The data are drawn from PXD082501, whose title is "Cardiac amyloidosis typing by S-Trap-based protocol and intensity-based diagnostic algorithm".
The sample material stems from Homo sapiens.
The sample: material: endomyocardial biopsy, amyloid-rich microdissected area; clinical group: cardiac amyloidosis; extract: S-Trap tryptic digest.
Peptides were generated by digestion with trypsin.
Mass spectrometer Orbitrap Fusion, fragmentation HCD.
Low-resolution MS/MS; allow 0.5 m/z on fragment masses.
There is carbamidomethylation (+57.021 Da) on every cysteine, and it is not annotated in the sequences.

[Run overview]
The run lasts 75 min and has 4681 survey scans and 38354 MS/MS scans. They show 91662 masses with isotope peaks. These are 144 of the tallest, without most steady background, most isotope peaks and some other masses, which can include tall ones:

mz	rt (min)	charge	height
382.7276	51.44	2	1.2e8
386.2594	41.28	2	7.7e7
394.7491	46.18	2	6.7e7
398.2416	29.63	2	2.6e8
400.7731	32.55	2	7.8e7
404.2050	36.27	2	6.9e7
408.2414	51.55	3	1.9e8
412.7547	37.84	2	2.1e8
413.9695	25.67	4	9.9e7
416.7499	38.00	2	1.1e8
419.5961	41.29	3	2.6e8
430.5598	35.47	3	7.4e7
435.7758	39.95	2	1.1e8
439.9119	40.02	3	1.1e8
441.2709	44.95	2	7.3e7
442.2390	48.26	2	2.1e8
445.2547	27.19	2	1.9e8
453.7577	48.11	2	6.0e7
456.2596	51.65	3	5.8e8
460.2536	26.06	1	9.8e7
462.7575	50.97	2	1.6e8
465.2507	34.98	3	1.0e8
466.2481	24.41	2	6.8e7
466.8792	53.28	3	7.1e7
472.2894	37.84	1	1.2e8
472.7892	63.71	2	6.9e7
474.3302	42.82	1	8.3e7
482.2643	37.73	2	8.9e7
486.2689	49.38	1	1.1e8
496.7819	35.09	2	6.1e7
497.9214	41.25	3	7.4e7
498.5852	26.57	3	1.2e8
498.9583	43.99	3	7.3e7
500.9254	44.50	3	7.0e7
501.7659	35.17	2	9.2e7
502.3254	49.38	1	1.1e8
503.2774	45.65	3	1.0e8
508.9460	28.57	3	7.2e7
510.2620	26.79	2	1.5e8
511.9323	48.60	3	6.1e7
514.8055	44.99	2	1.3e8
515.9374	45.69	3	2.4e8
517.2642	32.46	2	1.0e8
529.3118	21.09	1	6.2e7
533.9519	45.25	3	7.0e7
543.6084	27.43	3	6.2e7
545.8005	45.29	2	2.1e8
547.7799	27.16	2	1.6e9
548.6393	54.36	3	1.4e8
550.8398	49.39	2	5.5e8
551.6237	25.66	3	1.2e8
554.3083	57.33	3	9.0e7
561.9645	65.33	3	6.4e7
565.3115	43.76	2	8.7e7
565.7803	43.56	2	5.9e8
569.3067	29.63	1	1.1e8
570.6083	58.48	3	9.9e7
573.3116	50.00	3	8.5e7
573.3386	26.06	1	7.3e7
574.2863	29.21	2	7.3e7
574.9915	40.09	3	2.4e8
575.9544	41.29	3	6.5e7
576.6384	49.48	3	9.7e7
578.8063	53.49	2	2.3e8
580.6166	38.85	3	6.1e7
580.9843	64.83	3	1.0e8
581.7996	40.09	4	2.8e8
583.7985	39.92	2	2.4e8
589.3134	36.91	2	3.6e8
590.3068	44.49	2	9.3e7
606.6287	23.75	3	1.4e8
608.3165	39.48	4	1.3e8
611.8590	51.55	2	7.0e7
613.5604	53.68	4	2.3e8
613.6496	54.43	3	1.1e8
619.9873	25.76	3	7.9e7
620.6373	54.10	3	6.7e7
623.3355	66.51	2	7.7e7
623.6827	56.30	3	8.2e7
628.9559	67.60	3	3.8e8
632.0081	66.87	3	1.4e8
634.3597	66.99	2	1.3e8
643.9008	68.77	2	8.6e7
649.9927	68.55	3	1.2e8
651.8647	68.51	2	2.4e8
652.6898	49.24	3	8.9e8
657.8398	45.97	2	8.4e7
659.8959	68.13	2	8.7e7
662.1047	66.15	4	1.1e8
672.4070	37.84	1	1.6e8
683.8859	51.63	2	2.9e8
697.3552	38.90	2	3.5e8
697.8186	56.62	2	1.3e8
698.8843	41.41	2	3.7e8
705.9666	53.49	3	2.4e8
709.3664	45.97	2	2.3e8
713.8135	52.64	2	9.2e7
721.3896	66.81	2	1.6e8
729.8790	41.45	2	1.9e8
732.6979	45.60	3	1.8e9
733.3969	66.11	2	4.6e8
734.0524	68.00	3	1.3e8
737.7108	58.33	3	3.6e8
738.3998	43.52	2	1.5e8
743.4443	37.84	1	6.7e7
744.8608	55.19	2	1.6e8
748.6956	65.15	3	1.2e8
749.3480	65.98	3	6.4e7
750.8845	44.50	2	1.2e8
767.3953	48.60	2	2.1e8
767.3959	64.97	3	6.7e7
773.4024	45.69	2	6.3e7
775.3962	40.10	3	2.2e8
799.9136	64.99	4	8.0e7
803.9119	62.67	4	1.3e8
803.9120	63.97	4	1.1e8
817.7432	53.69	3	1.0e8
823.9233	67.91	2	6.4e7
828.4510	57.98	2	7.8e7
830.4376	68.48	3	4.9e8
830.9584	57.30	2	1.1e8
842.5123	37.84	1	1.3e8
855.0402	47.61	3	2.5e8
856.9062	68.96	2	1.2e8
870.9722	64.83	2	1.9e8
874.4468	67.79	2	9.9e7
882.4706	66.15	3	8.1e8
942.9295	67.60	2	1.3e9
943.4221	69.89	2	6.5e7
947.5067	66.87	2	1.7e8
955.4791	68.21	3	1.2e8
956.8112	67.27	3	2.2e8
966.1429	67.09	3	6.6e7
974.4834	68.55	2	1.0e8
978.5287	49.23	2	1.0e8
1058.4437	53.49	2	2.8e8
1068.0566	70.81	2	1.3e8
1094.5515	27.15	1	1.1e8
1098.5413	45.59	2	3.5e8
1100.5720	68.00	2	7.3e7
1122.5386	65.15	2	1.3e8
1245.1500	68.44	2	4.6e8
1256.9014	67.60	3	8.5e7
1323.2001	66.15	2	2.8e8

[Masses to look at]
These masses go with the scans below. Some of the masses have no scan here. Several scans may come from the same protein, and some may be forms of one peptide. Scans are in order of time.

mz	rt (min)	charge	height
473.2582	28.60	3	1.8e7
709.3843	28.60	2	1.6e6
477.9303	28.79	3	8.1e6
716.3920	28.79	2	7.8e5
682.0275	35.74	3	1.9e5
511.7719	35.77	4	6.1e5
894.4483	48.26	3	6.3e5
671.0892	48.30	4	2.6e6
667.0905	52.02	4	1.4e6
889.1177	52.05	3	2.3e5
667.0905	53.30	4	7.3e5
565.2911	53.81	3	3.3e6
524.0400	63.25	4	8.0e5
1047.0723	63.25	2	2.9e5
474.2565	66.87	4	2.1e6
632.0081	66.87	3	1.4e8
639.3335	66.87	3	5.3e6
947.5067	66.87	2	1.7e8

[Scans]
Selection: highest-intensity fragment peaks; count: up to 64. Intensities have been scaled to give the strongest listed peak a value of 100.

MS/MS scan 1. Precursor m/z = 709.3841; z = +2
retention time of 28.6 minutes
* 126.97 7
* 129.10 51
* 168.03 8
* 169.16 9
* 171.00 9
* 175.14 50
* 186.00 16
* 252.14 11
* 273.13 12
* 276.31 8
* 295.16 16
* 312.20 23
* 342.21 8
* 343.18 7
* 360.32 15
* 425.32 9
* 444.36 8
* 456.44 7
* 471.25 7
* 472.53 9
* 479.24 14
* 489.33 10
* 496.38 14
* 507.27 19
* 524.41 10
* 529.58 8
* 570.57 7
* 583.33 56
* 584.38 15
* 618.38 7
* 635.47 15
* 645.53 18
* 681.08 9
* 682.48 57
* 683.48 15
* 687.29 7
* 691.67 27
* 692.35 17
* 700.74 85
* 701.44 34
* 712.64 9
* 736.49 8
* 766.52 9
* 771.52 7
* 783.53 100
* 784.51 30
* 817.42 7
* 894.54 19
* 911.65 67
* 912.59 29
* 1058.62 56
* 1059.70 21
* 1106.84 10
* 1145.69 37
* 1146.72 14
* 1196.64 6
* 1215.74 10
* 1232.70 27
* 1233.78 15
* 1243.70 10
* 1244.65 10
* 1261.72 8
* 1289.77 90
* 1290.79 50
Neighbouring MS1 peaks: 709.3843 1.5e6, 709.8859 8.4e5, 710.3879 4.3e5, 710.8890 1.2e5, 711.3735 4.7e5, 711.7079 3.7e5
Interpretation: KGSSFQTVSALHR
Confidence: 0.99
Protein: Myosin-7 (MYH7, P12883) (or a close relative)
Identified fragments:
* 126.97 7 [?]
* 129.10 51 [?]
* 168.03 8 [?]
* 169.16 9 [b2-NH3]
* 171.00 9 [?]
* 175.14 50 [y1]
* 186.00 16 [?]
* 252.14 11 [?]
* 273.13 12 [b3]
* 276.31 8 [?]
* 295.16 16 [y2-NH3]
* 312.20 23 [y2]
* 342.21 8 [b4-H2O]
* 343.18 7 [?]
* 360.32 15 [b4]
* 425.32 9 [y3]
* 444.36 8 [?]
* 456.44 7 [y8++]
* 471.25 7 [?]
* 472.53 9 [?]
* 479.24 14 [a5 or y4-NH3]
* 489.33 10 [b5-H2O]
* 496.38 14 [y4]
* 507.27 19 [b5]
* 524.41 10 [?]
* 529.58 8 [?]
* 570.57 7 [?]
* 583.33 56 [y5]
* 584.38 15 [y5 M+1]
* 618.38 7 [b6-NH3]
* 635.47 15 [b6]
* 645.53 18 [y12++]
* 681.08 9 [?]
* 682.48 57 [y6]
* 683.48 15 [y6 M+1]
* 687.29 7 [?]
* 691.67 27 [?]
* 692.35 17 [?]
* 700.74 85 [prec-H2O++]
* 701.44 34 [?]
* 712.64 9 [?]
* 736.49 8 [b7]
* 766.52 9 [y7-NH3]
* 771.52 7 [?]
* 783.53 100 [y7]
* 784.51 30 [y7 M+1]
* 817.42 7 [b8-H2O]
* 894.54 19 [y8-NH3 or a9]
* 911.65 67 [y8]
* 912.59 29 [y8 M+1]
* 1058.62 56 [y9]
* 1059.70 21 [y9 M+1]
* 1106.84 10 [?]
* 1145.69 37 [y10]
* 1146.72 14 [y10 M+1]
* 1196.64 6 [?]
* 1215.74 10 [a12 or y11-NH3]
* 1232.70 27 [y11]
* 1233.78 15 [y11 M+1]
* 1243.70 10 [b12]
* 1244.65 10 [b12 M+1]
* 1261.72 8 [?]
* 1289.77 90 [y12]
* 1290.79 50 [y12 M+1]

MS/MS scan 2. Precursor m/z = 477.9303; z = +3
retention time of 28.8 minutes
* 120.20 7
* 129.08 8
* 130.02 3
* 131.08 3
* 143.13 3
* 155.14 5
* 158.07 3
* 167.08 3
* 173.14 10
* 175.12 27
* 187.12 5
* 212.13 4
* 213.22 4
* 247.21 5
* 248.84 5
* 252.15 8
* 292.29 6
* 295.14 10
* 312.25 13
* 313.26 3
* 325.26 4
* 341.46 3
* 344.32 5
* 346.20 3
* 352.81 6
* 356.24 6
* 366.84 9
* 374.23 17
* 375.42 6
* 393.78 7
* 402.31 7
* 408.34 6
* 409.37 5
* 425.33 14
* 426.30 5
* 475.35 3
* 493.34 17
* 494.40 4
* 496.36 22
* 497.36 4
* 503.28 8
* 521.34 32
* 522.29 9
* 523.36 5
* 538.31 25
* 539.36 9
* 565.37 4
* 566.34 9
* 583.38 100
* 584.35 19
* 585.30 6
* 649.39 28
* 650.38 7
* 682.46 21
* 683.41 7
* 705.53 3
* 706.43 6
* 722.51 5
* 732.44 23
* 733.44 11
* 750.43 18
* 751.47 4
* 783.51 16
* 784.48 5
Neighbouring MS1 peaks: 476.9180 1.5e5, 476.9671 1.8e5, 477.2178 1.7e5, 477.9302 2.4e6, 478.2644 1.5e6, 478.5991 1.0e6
Relative to scan 1, the neutral mass is about 14.02 Da heavier. Recurring here: that scan's y1, y2, y3, y4, y5, y6 and y7. Moved by the same mass: scan 1's b4 to 374.23, b5 to 521.34, b6 to 649.39, b7 to 750.43.
Interpretation: K(me)GSSFQTVSALHR
Confidence: 0.80
Protein: Myosin-7 (MYH7, P12883) (or a close relative), if the peptide is right
Identified fragments:
* 120.20 7 [F immonium]
* 129.08 8 [?]
* 130.02 3 [?]
* 131.08 3 [?]
* 143.13 3 [?]
* 155.14 5 [?]
* 158.07 3 [?]
* 167.08 3 [?]
* 173.14 10 [?]
* 175.12 27 [y1]
* 187.12 5 [?]
* 212.13 4 [?]
* 213.22 4 [?]
* 247.21 5 [?]
* 248.84 5 [?]
* 252.15 8 [?]
* 292.29 6 [?]
* 295.14 10 [y2-NH3]
* 312.25 13 [y2]
* 313.26 3 [?]
* 325.26 4 [b6++]
* 341.46 3 [?]
* 344.32 5 [?]
* 346.20 3 [?]
* 352.81 6 [?]
* 356.24 6 [b4-H2O]
* 366.84 9 [b7-H2O++]
* 374.23 17 [b4]
* 375.42 6 [b4 M+1]
* 393.78 7 [?]
* 402.31 7 [?]
* 408.34 6 [?]
* 409.37 5 [?]
* 425.33 14 [y3]
* 426.30 5 [y3 M+1]
* 475.35 3 [?]
* 493.34 17 [a5]
* 494.40 4 [?]
* 496.36 22 [y4]
* 497.36 4 [y4 M+1]
* 503.28 8 [b5-H2O]
* 521.34 32 [b5]
* 522.29 9 [b5 M+1]
* 523.36 5 [?]
* 538.31 25 [?]
* 539.36 9 [?]
* 565.37 4 [y5-H2O]
* 566.34 9 [y5-NH3]
* 583.38 100 [y5]
* 584.35 19 [y5 M+1]
* 585.30 6 [?]
* 649.39 28 [b6]
* 650.38 7 [b6 M+1]
* 682.46 21 [y6]
* 683.41 7 [y6 M+1]
* 705.53 3 [?]
* 706.43 6 [?]
* 722.51 5 [?]
* 732.44 23 [b7-H2O]
* 733.44 11 [b7-H2O M+1]
* 750.43 18 [b7]
* 751.47 4 [b7 M+1]
* 783.51 16 [y7]
* 784.48 5 [y7 M+1]

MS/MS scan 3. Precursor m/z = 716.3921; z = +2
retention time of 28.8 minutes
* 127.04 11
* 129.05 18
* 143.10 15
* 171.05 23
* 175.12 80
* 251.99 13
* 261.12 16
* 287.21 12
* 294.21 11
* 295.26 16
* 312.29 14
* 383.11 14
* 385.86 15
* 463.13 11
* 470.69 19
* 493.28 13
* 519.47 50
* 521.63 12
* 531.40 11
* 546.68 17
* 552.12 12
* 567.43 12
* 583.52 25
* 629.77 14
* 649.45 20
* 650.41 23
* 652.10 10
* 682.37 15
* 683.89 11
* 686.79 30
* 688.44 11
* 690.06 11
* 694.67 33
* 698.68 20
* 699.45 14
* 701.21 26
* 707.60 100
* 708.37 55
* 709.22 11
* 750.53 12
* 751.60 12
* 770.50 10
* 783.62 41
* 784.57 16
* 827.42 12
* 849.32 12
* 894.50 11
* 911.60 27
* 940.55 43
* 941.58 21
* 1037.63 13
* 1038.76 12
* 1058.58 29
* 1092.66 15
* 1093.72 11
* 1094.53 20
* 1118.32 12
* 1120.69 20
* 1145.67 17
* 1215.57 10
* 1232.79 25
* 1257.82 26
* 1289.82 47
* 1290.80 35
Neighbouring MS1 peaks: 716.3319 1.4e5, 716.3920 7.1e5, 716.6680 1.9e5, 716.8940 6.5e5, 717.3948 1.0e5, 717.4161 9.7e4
Relative to scan 1, the neutral mass is about 14.02 Da heavier. The peaks in common include that scan's y2, y5, y7, y8, y9, y10, y11 and y12. Moved by the same mass: that scan's b3 to 287.21, b6 to 649.45, b7 to 750.53, b12 to 1257.82.
Interpretation: K(me)GSSFQTVSALHR
Confidence: 0.90
Protein: Myosin-7 (MYH7, P12883) (or a close relative)
Identified fragments:
* 127.04 11 [?]
* 129.05 18 [?]
* 143.10 15 [?]
* 171.05 23 [?]
* 175.12 80 [y1]
* 251.99 13 [?]
* 261.12 16 [?]
* 287.21 12 [b3]
* 294.21 11 [y2-H2O]
* 295.26 16 [y2-NH3]
* 312.29 14 [y2]
* 383.11 14 [?]
* 385.86 15 [?]
* 463.13 11 [?]
* 470.69 19 [?]
* 493.28 13 [?]
* 519.47 50 [?]
* 521.63 12 [?]
* 531.40 11 [?]
* 546.68 17 [?]
* 552.12 12 [?]
* 567.43 12 [?]
* 583.52 25 [y5]
* 629.77 14 [?]
* 649.45 20 [b6]
* 650.41 23 [?]
* 652.10 10 [?]
* 682.37 15 [?]
* 683.89 11 [?]
* 686.79 30 [?]
* 688.44 11 [?]
* 690.06 11 [?]
* 694.67 33 [?]
* 698.68 20 [?]
* 699.45 14 [?]
* 701.21 26 [?]
* 707.60 100 [prec-H2O++]
* 708.37 55 [?]
* 709.22 11 [?]
* 750.53 12 [b7]
* 751.60 12 [?]
* 770.50 10 [?]
* 783.62 41 [y7]
* 784.57 16 [y7 M+1]
* 827.42 12 [?]
* 849.32 12 [?]
* 894.50 11 [?]
* 911.60 27 [y8]
* 940.55 43 [?]
* 941.58 21 [?]
* 1037.63 13 [?]
* 1038.76 12 [?]
* 1058.58 29 [y9]
* 1092.66 15 [?]
* 1093.72 11 [?]
* 1094.53 20 [?]
* 1118.32 12 [?]
* 1120.69 20 [b11]
* 1145.67 17 [y10]
* 1215.57 10 [?]
* 1232.79 25 [y11]
* 1257.82 26 [b12]
* 1289.82 47 [y12]
* 1290.80 35 [y12 M+1]

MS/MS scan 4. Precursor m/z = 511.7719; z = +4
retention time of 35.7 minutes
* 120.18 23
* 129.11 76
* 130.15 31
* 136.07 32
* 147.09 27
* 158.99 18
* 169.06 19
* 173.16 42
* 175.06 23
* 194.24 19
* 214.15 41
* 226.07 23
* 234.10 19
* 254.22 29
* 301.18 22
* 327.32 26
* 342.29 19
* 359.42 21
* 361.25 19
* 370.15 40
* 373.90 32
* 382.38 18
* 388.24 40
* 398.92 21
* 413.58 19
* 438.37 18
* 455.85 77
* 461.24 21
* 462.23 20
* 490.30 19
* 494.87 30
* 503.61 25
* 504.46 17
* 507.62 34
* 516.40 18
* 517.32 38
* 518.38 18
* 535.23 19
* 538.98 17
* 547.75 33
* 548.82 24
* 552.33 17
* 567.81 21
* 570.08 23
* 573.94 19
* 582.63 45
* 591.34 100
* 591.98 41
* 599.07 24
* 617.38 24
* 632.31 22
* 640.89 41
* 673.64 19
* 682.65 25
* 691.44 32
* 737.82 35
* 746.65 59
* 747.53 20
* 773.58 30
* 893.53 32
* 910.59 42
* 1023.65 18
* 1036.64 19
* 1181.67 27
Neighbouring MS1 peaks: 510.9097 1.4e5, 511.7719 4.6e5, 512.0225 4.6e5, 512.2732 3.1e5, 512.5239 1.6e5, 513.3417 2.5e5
Interpretation: (fo)-KGSSFQTVSALHRENLNK
Confidence: 0.85
Protein: Myosin-7 (MYH7, P12883) (or a close relative)
Identified fragments:
* 120.18 23 [F immonium]
* 129.11 76 [a1 or y1-H2O]
* 130.15 31 [?]
* 136.07 32 [?]
* 147.09 27 [y1]
* 158.99 18 [?]
* 169.06 19 [?]
* 173.16 42 [?]
* 175.06 23 [?]
* 194.24 19 [?]
* 214.15 41 [b2]
* 226.07 23 [?]
* 234.10 19 [?]
* 254.22 29 [?]
* 301.18 22 [b3]
* 327.32 26 [?]
* 342.29 19 [?]
* 359.42 21 [?]
* 361.25 19 [?]
* 370.15 40 [b4-H2O]
* 373.90 32 [?]
* 382.38 18 [?]
* 388.24 40 [b4]
* 398.92 21 [?]
* 413.58 19 [?]
* 438.37 18 [?]
* 455.85 77 [?]
* 461.24 21 [?]
* 462.23 20 [?]
* 490.30 19 [?]
* 494.87 30 [?]
* 503.61 25 [?]
* 504.46 17 [?]
* 507.62 34 [prec-H2O++++]
* 516.40 18 [?]
* 517.32 38 [b5-H2O]
* 518.38 18 [?]
* 535.23 19 [b5]
* 538.98 17 [y9-H2O++]
* 547.75 33 [y9++]
* 548.82 24 [?]
* 552.33 17 [?]
* 567.81 21 [b11++]
* 570.08 23 [?]
* 573.94 19 [?]
* 582.63 45 [?]
* 591.34 100 [y10++]
* 591.98 41 [?]
* 599.07 24 [?]
* 617.38 24 [y5]
* 632.31 22 [?]
* 640.89 41 [y11++]
* 673.64 19 [?]
* 682.65 25 [y12-H2O++]
* 691.44 32 [y12++]
* 737.82 35 [?]
* 746.65 59 [?]
* 747.53 20 [?]
* 773.58 30 [y6]
* 893.53 32 [?]
* 910.59 42 [y7]
* 1023.65 18 [y8]
* 1036.64 19 [?]
* 1181.67 27 [y10]

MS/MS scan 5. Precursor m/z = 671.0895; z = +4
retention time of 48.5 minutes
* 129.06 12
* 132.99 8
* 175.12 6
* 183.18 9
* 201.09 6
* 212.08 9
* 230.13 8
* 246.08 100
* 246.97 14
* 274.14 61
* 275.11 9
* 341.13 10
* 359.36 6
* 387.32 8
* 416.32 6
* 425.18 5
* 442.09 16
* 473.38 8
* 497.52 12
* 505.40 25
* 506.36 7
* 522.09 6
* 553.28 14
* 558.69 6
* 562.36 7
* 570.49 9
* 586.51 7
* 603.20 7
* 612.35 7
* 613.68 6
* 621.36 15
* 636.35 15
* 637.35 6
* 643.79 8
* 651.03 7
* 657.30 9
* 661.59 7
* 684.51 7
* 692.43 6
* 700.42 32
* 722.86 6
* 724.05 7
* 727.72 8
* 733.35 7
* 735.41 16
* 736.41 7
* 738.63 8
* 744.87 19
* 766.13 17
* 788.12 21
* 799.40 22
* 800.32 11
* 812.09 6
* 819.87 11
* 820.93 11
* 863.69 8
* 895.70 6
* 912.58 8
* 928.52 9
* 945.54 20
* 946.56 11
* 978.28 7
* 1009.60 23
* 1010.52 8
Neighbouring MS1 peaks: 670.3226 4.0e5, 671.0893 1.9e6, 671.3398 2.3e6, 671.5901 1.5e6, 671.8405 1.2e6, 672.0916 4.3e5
Interpretation: CIIPNETKSPGVM(ox)DNPLVM(ox)HQLR
Confidence: 0.98
Protein: Myosin-7 (MYH7, P12883)
Identified fragments:
* 129.06 12 [?]
* 132.99 8 [a1]
* 175.12 6 [y1]
* 183.18 9 [?]
* 201.09 6 [?]
* 212.08 9 [?]
* 230.13 8 [?]
* 246.08 100 [a2]
* 246.97 14 [?]
* 274.14 61 [b2]
* 275.11 9 [?]
* 341.13 10 [?]
* 359.36 6 [?]
* 387.32 8 [b3]
* 416.32 6 [y3]
* 425.18 5 [?]
* 442.09 16 [?]
* 473.38 8 [?]
* 497.52 12 [?]
* 505.40 25 [y8++]
* 506.36 7 [?]
* 522.09 6 [?]
* 553.28 14 [y4]
* 558.69 6 [?]
* 562.36 7 [y9++]
* 570.49 9 [?]
* 586.51 7 [?]
* 603.20 7 [?]
* 612.35 7 [?]
* 613.68 6 [?]
* 621.36 15 [?]
* 636.35 15 [?]
* 637.35 6 [?]
* 643.79 8 [?]
* 651.03 7 [?]
* 657.30 9 [?]
* 661.59 7 [?]
* 684.51 7 [?]
* 692.43 6 [?]
* 700.42 32 [y5]
* 722.86 6 [?]
* 724.05 7 [?]
* 727.72 8 [?]
* 733.35 7 [?]
* 735.41 16 [?]
* 736.41 7 [?]
* 738.63 8 [?]
* 744.87 19 [?]
* 766.13 17 [?]
* 788.12 21 [?]
* 799.40 22 [y6]
* 800.32 11 [y6 M+1]
* 812.09 6 [?]
* 819.87 11 [y14++]
* 820.93 11 [?]
* 863.69 8 [y15++]
* 895.70 6 [?]
* 912.58 8 [y7]
* 928.52 9 [a8]
* 945.54 20 [?]
* 946.56 11 [?]
* 978.28 7 [?]
* 1009.60 23 [y8]
* 1010.52 8 [y8 M+1]

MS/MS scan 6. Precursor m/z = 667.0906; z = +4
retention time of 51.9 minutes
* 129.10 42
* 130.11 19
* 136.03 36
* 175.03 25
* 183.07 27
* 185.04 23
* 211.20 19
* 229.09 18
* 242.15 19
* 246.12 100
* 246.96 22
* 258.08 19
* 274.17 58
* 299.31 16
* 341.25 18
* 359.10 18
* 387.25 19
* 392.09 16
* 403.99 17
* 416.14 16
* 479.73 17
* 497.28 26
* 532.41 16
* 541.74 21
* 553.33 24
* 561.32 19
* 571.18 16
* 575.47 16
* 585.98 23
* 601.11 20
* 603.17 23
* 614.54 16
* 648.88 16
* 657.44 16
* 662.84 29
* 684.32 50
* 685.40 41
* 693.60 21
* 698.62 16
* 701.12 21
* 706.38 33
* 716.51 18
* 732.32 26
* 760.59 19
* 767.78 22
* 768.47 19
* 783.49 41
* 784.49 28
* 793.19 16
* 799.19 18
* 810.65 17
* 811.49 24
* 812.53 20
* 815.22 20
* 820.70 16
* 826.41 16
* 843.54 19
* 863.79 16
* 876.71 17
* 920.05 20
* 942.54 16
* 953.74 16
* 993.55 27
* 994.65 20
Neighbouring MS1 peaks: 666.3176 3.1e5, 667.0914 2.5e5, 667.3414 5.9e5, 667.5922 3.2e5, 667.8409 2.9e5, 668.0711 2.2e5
Relative to scan 5, this peptide measures about 16.00 Da lighter. Recurring here: that scan's b2, b3, y1, y3 and y4. Moved by the same mass, divided by the ion's charge: scan 5's y5 to 684.32, y6 to 783.49, y8 to 993.55, y8++ to 497.28.
Interpretation: CIIPNETKSPGVM(ox)DNPLVMHQLR
Confidence: 0.99
Protein: Myosin-7 (MYH7, P12883)
Identified fragments:
* 129.10 42 [?]
* 130.11 19 [?]
* 136.03 36 [?]
* 175.03 25 [y1]
* 183.07 27 [?]
* 185.04 23 [?]
* 211.20 19 [?]
* 229.09 18 [?]
* 242.15 19 [?]
* 246.12 100 [a2]
* 246.96 22 [?]
* 258.08 19 [?]
* 274.17 58 [b2]
* 299.31 16 [?]
* 341.25 18 [?]
* 359.10 18 [?]
* 387.25 19 [b3]
* 392.09 16 [?]
* 403.99 17 [?]
* 416.14 16 [y3]
* 479.73 17 [?]
* 497.28 26 [y8++]
* 532.41 16 [?]
* 541.74 21 [?]
* 553.33 24 [y4]
* 561.32 19 [?]
* 571.18 16 [?]
* 575.47 16 [?]
* 585.98 23 [?]
* 601.11 20 [?]
* 603.17 23 [?]
* 614.54 16 [?]
* 648.88 16 [b12++]
* 657.44 16 [?]
* 662.84 29 [prec-H2O++++]
* 684.32 50 [y5]
* 685.40 41 [?]
* 693.60 21 [?]
* 698.62 16 [?]
* 701.12 21 [?]
* 706.38 33 [?]
* 716.51 18 [?]
* 732.32 26 [?]
* 760.59 19 [?]
* 767.78 22 [?]
* 768.47 19 [?]
* 783.49 41 [y6]
* 784.49 28 [?]
* 793.19 16 [?]
* 799.19 18 [?]
* 810.65 17 [?]
* 811.49 24 [?]
* 812.53 20 [?]
* 815.22 20 [?]
* 820.70 16 [?]
* 826.41 16 [?]
* 843.54 19 [?]
* 863.79 16 [?]
* 876.71 17 [?]
* 920.05 20 [?]
* 942.54 16 [?]
* 953.74 16 [?]
* 993.55 27 [y8]
* 994.65 20 [y8 M+1]

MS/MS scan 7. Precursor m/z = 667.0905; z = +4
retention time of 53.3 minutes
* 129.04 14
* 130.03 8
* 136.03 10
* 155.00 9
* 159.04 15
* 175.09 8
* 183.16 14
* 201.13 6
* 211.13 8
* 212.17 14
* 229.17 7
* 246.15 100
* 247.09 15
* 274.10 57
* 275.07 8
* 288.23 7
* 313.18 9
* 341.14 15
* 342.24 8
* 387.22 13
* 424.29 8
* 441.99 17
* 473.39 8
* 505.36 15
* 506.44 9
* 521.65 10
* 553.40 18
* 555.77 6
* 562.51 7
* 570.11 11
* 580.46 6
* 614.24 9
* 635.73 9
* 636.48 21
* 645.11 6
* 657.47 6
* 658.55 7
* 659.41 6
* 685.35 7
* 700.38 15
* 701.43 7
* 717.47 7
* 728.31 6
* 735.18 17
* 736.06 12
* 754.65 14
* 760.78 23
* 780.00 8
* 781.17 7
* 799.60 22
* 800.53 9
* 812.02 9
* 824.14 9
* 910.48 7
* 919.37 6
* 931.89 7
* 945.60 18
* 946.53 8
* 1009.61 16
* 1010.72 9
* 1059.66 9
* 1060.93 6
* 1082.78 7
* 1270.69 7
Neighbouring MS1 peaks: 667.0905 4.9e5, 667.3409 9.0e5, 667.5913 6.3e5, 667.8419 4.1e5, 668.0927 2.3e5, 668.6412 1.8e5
Same precursor as scan 6. A modification may sit on another residue here, which would move the fragments between the two sites. Recurring here: scan 6's b2, b3, y1 and y4.
Interpretation: CIIPNETKSPGVMDNPLVM(ox)HQLR
Confidence: 0.99
Protein: Myosin-7 (MYH7, P12883)
Identified fragments:
* 129.04 14 [?]
* 130.03 8 [?]
* 136.03 10 [?]
* 155.00 9 [?]
* 159.04 15 [?]
* 175.09 8 [y1]
* 183.16 14 [?]
* 201.13 6 [?]
* 211.13 8 [?]
* 212.17 14 [?]
* 229.17 7 [?]
* 246.15 100 [a2]
* 247.09 15 [?]
* 274.10 57 [b2]
* 275.07 8 [?]
* 288.23 7 [y2]
* 313.18 9 [?]
* 341.14 15 [?]
* 342.24 8 [?]
* 387.22 13 [b3]
* 424.29 8 [?]
* 441.99 17 [?]
* 473.39 8 [?]
* 505.36 15 [y8++]
* 506.44 9 [?]
* 521.65 10 [?]
* 553.40 18 [y4]
* 555.77 6 [?]
* 562.51 7 [y9++]
* 570.11 11 [?]
* 580.46 6 [b5-H2O]
* 614.24 9 [?]
* 635.73 9 [?]
* 636.48 21 [?]
* 645.11 6 [?]
* 657.47 6 [?]
* 658.55 7 [?]
* 659.41 6 [?]
* 685.35 7 [y11++]
* 700.38 15 [y5]
* 701.43 7 [y5 M+1]
* 717.47 7 [?]
* 728.31 6 [?]
* 735.18 17 [y12++]
* 736.06 12 [?]
* 754.65 14 [?]
* 760.78 23 [y20+++]
* 780.00 8 [?]
* 781.17 7 [?]
* 799.60 22 [y6]
* 800.53 9 [y6 M+1]
* 812.02 9 [y14++]
* 824.14 9 [?]
* 910.48 7 [y16-H2O++]
* 919.37 6 [y16++]
* 931.89 7 [?]
* 945.60 18 [?]
* 946.53 8 [?]
* 1009.61 16 [y8]
* 1010.72 9 [y8 M+1]
* 1059.66 9 [?]
* 1060.93 6 [?]
* 1082.78 7 [?]
* 1270.69 7 [?]

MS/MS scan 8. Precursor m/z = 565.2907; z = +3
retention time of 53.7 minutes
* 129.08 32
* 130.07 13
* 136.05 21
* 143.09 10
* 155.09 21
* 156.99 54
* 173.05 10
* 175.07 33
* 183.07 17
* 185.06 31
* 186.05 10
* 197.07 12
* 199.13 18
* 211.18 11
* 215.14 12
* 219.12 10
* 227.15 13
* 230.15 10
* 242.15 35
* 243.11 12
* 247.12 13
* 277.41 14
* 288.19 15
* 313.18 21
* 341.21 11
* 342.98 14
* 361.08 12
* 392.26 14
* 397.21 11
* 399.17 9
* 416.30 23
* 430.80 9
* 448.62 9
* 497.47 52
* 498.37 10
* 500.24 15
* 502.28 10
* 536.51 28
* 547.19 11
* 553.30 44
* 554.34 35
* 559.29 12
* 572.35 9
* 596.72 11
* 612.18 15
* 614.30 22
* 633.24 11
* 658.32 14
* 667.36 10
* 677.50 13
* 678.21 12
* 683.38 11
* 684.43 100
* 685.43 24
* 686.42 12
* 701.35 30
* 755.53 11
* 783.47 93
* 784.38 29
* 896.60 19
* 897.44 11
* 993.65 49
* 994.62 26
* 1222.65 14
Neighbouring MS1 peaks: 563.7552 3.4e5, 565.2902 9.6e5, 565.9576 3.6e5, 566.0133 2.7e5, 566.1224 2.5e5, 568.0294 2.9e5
Against scan 7, this peptide measures about 971.48 Da lighter. Recurring here: scan 7's y1, y2 and y4.
Interpretation: SPGVMDNPLVMHQLR
Confidence: 0.99
Protein: Myosin-7 (MYH7, P12883)
Identified fragments:
* 129.08 32 [?]
* 130.07 13 [?]
* 136.05 21 [?]
* 143.09 10 [?]
* 155.09 21 [?]
* 156.99 54 [a2]
* 173.05 10 [?]
* 175.07 33 [y1]
* 183.07 17 [?]
* 185.06 31 [b2]
* 186.05 10 [?]
* 197.07 12 [?]
* 199.13 18 [?]
* 211.18 11 [?]
* 215.14 12 [?]
* 219.12 10 [?]
* 227.15 13 [?]
* 230.15 10 [?]
* 242.15 35 [b3]
* 243.11 12 [?]
* 247.12 13 [?]
* 277.41 14 [y4++]
* 288.19 15 [y2]
* 313.18 21 [a4]
* 341.21 11 [b4]
* 342.98 14 [?]
* 361.08 12 [?]
* 392.26 14 [y6++]
* 397.21 11 [?]
* 399.17 9 [?]
* 416.30 23 [y3]
* 430.80 9 [?]
* 448.62 9 [?]
* 497.47 52 [y8++]
* 498.37 10 [?]
* 500.24 15 [?]
* 502.28 10 [?]
* 536.51 28 [?]
* 547.19 11 [?]
* 553.30 44 [y4]
* 554.34 35 [?]
* 559.29 12 [?]
* 572.35 9 [?]
* 596.72 11 [?]
* 612.18 15 [y10++]
* 614.30 22 [?]
* 633.24 11 [?]
* 658.32 14 [?]
* 667.36 10 [y5-NH3]
* 677.50 13 [y11++]
* 678.21 12 [?]
* 683.38 11 [?]
* 684.43 100 [y5]
* 685.43 24 [y5 M+1]
* 686.42 12 [?]
* 701.35 30 [b7]
* 755.53 11 [y13++]
* 783.47 93 [y6]
* 784.38 29 [y6 M+1]
* 896.60 19 [y7]
* 897.44 11 [y7 M+1]
* 993.65 49 [y8]
* 994.62 26 [y8 M+1]
* 1222.65 14 [y10]

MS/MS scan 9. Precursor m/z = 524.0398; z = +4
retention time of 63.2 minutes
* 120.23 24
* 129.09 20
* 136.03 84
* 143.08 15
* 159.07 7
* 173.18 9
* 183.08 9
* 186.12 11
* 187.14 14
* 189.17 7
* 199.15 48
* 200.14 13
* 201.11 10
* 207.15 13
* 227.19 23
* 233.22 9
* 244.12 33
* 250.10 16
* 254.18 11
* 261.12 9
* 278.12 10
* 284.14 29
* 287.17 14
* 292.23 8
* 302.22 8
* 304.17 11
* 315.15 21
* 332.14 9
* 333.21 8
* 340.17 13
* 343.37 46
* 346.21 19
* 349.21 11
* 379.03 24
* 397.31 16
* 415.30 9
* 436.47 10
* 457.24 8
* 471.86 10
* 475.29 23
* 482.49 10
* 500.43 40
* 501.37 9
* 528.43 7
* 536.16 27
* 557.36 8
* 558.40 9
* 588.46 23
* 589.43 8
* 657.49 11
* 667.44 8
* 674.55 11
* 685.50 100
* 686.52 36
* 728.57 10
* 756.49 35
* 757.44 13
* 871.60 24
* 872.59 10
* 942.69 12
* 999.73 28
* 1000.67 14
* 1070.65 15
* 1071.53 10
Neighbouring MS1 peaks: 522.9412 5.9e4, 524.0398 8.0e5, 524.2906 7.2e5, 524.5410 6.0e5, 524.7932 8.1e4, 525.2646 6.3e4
Interpretation: LLSTLFANYAGADAPIEK(me)GK
Confidence: 0.70
Alternative assignments: LLSTLFANYAGADAPIEKGK(me) [0.10]; LLSTLFANYAGADAPIE(me)KGK [0.05]
The peaks do not settle the modification site.
Protein: Myosin-7 (MYH7, P12883)
Identified fragments under the best match:
* 120.23 24 [F immonium]
* 129.09 20 [?]
* 136.03 84 [Y immonium]
* 143.08 15 [?]
* 159.07 7 [?]
* 173.18 9 [?]
* 183.08 9 [?]
* 186.12 11 [?]
* 187.14 14 [y2-NH3]
* 189.17 7 [?]
* 199.15 48 [a2]
* 200.14 13 [?]
* 201.11 10 [?]
* 207.15 13 [?]
* 227.19 23 [b2]
* 233.22 9 [?]
* 244.12 33 [?]
* 250.10 16 [?]
* 254.18 11 [?]
* 261.12 9 [?]
* 278.12 10 [?]
* 284.14 29 [?]
* 287.17 14 [?]
* 292.23 8 [?]
* 302.22 8 [?]
* 304.17 11 [?]
* 315.15 21 [?]
* 332.14 9 [?]
* 333.21 8 [?]
* 340.17 13 [?]
* 343.37 46 [y6++]
* 346.21 19 [y3]
* 349.21 11 [?]
* 379.03 24 [y7++]
* 397.31 16 [b4-H2O]
* 415.30 9 [b4]
* 436.47 10 [y8++]
* 457.24 8 [y4-H2O]
* 471.86 10 [y9++]
* 475.29 23 [y4]
* 482.49 10 [?]
* 500.43 40 [y10++]
* 501.37 9 [?]
* 528.43 7 [b5]
* 536.16 27 [y11++]
* 557.36 8 [?]
* 558.40 9 [?]
* 588.46 23 [y5]
* 589.43 8 [y5 M+1]
* 657.49 11 [b6-H2O]
* 667.44 8 [y6-H2O]
* 674.55 11 [y13++]
* 685.50 100 [y6]
* 686.52 36 [y6 M+1]
* 728.57 10 [b7-H2O]
* 756.49 35 [y7]
* 757.44 13 [y7 M+1]
* 871.60 24 [y8]
* 872.59 10 [y8 M+1]
* 942.69 12 [y9]
* 999.73 28 [y10]
* 1000.67 14 [y10 M+1]
* 1070.65 15 [y11]
* 1071.53 10 [y11 M+1]

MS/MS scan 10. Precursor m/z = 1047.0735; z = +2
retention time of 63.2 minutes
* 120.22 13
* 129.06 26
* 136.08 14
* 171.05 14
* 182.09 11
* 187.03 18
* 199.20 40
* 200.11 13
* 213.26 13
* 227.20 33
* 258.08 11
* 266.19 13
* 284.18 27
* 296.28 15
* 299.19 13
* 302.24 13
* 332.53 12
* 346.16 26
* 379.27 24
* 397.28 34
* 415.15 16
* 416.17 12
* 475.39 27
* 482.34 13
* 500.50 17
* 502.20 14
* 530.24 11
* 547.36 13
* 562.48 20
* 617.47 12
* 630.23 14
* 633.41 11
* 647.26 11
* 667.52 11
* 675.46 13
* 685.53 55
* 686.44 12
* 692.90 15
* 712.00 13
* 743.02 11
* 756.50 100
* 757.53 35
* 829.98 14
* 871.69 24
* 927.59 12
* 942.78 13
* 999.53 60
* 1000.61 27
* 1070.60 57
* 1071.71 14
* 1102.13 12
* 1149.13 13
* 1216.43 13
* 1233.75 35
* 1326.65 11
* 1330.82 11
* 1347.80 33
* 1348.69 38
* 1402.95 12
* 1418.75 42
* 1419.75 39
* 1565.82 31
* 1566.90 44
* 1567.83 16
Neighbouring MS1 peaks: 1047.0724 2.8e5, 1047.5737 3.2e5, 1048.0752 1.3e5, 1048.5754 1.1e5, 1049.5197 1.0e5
Interpretation: LLSTLFANYAGADAPIEK(me)GK
Confidence: 0.80
Protein: Myosin-7 (MYH7, P12883), if the peptide is right
Identified fragments:
* 120.22 13 [F immonium]
* 129.06 26 [y1-H2O]
* 136.08 14 [Y immonium]
* 171.05 14 [?]
* 182.09 11 [?]
* 187.03 18 [?]
* 199.20 40 [a2]
* 200.11 13 [?]
* 213.26 13 [?]
* 227.20 33 [b2]
* 258.08 11 [?]
* 266.19 13 [?]
* 284.18 27 [?]
* 296.28 15 [b3-H2O]
* 299.19 13 [?]
* 302.24 13 [?]
* 332.53 12 [?]
* 346.16 26 [y3]
* 379.27 24 [?]
* 397.28 34 [b4-H2O]
* 415.15 16 [b4]
* 416.17 12 [?]
* 475.39 27 [y4]
* 482.34 13 [?]
* 500.50 17 [y10++ or a5]
* 502.20 14 [?]
* 530.24 11 [?]
* 547.36 13 [?]
* 562.48 20 [?]
* 617.47 12 [y12++]
* 630.23 14 [?]
* 633.41 11 [?]
* 647.26 11 [?]
* 667.52 11 [y6-H2O]
* 675.46 13 [b6]
* 685.53 55 [y6]
* 686.44 12 [y6 M+1]
* 692.90 15 [?]
* 712.00 13 [?]
* 743.02 11 [?]
* 756.50 100 [y7]
* 757.53 35 [y7 M+1]
* 829.98 14 [?]
* 871.69 24 [y8]
* 927.59 12 [?]
* 942.78 13 [y9]
* 999.53 60 [y10]
* 1000.61 27 [y10 M+1]
* 1070.60 57 [y11]
* 1071.71 14 [y11 M+1]
* 1102.13 12 [?]
* 1149.13 13 [?]
* 1216.43 13 [?]
* 1233.75 35 [y12]
* 1326.65 11 [?]
* 1330.82 11 [?]
* 1347.80 33 [y13]
* 1348.69 38 [?]
* 1402.95 12 [?]
* 1418.75 42 [y14]
* 1419.75 39 [y14 M+1]
* 1565.82 31 [y15]
* 1566.90 44 [?]
* 1567.83 16 [?]

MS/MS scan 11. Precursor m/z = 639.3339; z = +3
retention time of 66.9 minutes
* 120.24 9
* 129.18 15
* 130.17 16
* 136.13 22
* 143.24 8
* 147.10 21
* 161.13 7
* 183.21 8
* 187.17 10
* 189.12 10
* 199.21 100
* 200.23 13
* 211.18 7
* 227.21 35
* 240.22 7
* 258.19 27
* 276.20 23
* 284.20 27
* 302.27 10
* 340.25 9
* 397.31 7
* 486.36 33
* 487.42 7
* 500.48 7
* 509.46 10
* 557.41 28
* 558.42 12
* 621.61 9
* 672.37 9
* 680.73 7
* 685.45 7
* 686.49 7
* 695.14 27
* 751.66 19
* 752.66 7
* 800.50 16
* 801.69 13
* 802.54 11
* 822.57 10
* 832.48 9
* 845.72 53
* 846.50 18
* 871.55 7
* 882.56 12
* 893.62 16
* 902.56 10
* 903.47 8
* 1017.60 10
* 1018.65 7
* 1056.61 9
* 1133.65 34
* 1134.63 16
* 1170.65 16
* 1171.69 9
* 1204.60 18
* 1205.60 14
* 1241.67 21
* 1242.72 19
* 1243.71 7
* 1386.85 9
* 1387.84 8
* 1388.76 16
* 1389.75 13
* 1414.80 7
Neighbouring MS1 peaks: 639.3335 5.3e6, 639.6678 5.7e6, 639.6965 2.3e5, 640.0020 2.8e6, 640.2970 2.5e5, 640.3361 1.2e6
Interpretation: no confident match

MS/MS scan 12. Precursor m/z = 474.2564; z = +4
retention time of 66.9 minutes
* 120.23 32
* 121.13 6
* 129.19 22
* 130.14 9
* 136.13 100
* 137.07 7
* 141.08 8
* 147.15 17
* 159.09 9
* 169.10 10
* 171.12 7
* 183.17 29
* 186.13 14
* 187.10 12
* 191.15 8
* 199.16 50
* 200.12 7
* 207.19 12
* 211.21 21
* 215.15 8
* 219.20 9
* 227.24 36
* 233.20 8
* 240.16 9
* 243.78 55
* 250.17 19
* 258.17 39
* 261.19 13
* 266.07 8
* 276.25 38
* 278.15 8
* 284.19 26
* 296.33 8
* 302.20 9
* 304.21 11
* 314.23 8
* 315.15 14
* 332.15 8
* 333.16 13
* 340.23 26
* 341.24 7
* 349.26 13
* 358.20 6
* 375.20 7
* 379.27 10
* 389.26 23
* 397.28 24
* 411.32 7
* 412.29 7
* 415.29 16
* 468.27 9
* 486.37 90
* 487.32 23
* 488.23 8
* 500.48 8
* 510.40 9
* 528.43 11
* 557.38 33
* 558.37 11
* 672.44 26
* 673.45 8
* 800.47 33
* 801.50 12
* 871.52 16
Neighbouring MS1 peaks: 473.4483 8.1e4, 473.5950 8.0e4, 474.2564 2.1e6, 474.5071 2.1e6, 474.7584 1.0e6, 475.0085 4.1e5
Interpretation: LLSTLFANYAGADAPIEK
Confidence: 0.99
Protein: Myosin-7 (MYH7, P12883)
Identified fragments:
* 120.23 32 [F immonium]
* 121.13 6 [?]
* 129.19 22 [y1-H2O]
* 130.14 9 [?]
* 136.13 100 [Y immonium]
* 137.07 7 [?]
* 141.08 8 [?]
* 147.15 17 [y1]
* 159.09 9 [?]
* 169.10 10 [?]
* 171.12 7 [?]
* 183.17 29 [?]
* 186.13 14 [?]
* 187.10 12 [?]
* 191.15 8 [?]
* 199.16 50 [a2]
* 200.12 7 [?]
* 207.19 12 [?]
* 211.21 21 [?]
* 215.15 8 [?]
* 219.20 9 [?]
* 227.24 36 [b2]
* 233.20 8 [?]
* 240.16 9 [?]
* 243.78 55 [y4++]
* 250.17 19 [?]
* 258.17 39 [y2-H2O]
* 261.19 13 [?]
* 266.07 8 [?]
* 276.25 38 [y2]
* 278.15 8 [?]
* 284.19 26 [?]
* 296.33 8 [?]
* 302.20 9 [?]
* 304.21 11 [?]
* 314.23 8 [b3]
* 315.15 14 [?]
* 332.15 8 [?]
* 333.16 13 [?]
* 340.23 26 [?]
* 341.24 7 [?]
* 349.26 13 [?]
* 358.20 6 [?]
* 375.20 7 [?]
* 379.27 10 [?]
* 389.26 23 [y3]
* 397.28 24 [b4-H2O]
* 411.32 7 [?]
* 412.29 7 [?]
* 415.29 16 [b4]
* 468.27 9 [?]
* 486.37 90 [y4]
* 487.32 23 [y4 M+1]
* 488.23 8 [?]
* 500.48 8 [?]
* 510.40 9 [b5-H2O]
* 528.43 11 [b5]
* 557.38 33 [y5]
* 558.37 11 [y5 M+1]
* 672.44 26 [y6]
* 673.45 8 [y6 M+1]
* 800.47 33 [y8]
* 801.50 12 [y8 M+1]
* 871.52 16 [y9]

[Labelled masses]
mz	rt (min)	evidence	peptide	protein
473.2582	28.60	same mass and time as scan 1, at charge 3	KGSSFQTVSALHR	MYH7 (or a close relative)
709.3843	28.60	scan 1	KGSSFQTVSALHR	MYH7 (or a close relative)
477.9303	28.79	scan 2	K(me)GSSFQTVSALHR (uncertain)	MYH7 (or a close relative), if the peptide is right
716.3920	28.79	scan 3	K(me)GSSFQTVSALHR	MYH7 (or a close relative)
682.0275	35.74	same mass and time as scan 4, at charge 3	(fo)-KGSSFQTVSALHRENLNK	MYH7 (or a close relative)
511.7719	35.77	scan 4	(fo)-KGSSFQTVSALHRENLNK	MYH7 (or a close relative)
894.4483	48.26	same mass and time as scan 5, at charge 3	CIIPNETKSPGVM(ox)DNPLVM(ox)HQLR	MYH7
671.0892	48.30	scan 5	CIIPNETKSPGVM(ox)DNPLVM(ox)HQLR	MYH7
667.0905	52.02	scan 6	CIIPNETKSPGVM(ox)DNPLVMHQLR	MYH7
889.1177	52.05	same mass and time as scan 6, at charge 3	CIIPNETKSPGVM(ox)DNPLVMHQLR	MYH7
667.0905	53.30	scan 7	CIIPNETKSPGVMDNPLVM(ox)HQLR	MYH7
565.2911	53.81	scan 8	SPGVMDNPLVMHQLR	MYH7
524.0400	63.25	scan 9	LLSTLFANYAGADAPIEK(me)GK (site uncertain)	MYH7
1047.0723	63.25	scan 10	LLSTLFANYAGADAPIEK(me)GK (uncertain)	MYH7, if the peptide is right
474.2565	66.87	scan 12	LLSTLFANYAGADAPIEK	MYH7
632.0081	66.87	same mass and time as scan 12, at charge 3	LLSTLFANYAGADAPIEK	MYH7
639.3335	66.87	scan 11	unknown	-
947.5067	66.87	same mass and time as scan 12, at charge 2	LLSTLFANYAGADAPIEK	MYH7

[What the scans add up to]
- Scans 1, 3, 4, 5, 6, 7, 8, 9 and 12: 6 peptides of Myosin-7 (MYH7, P12883). These scans cover residues 616-635, 640-657 and 672-694 of its 1935 residues. 2 of the peptides could also come from a close relative. Scans 2 and 10 may belong here too.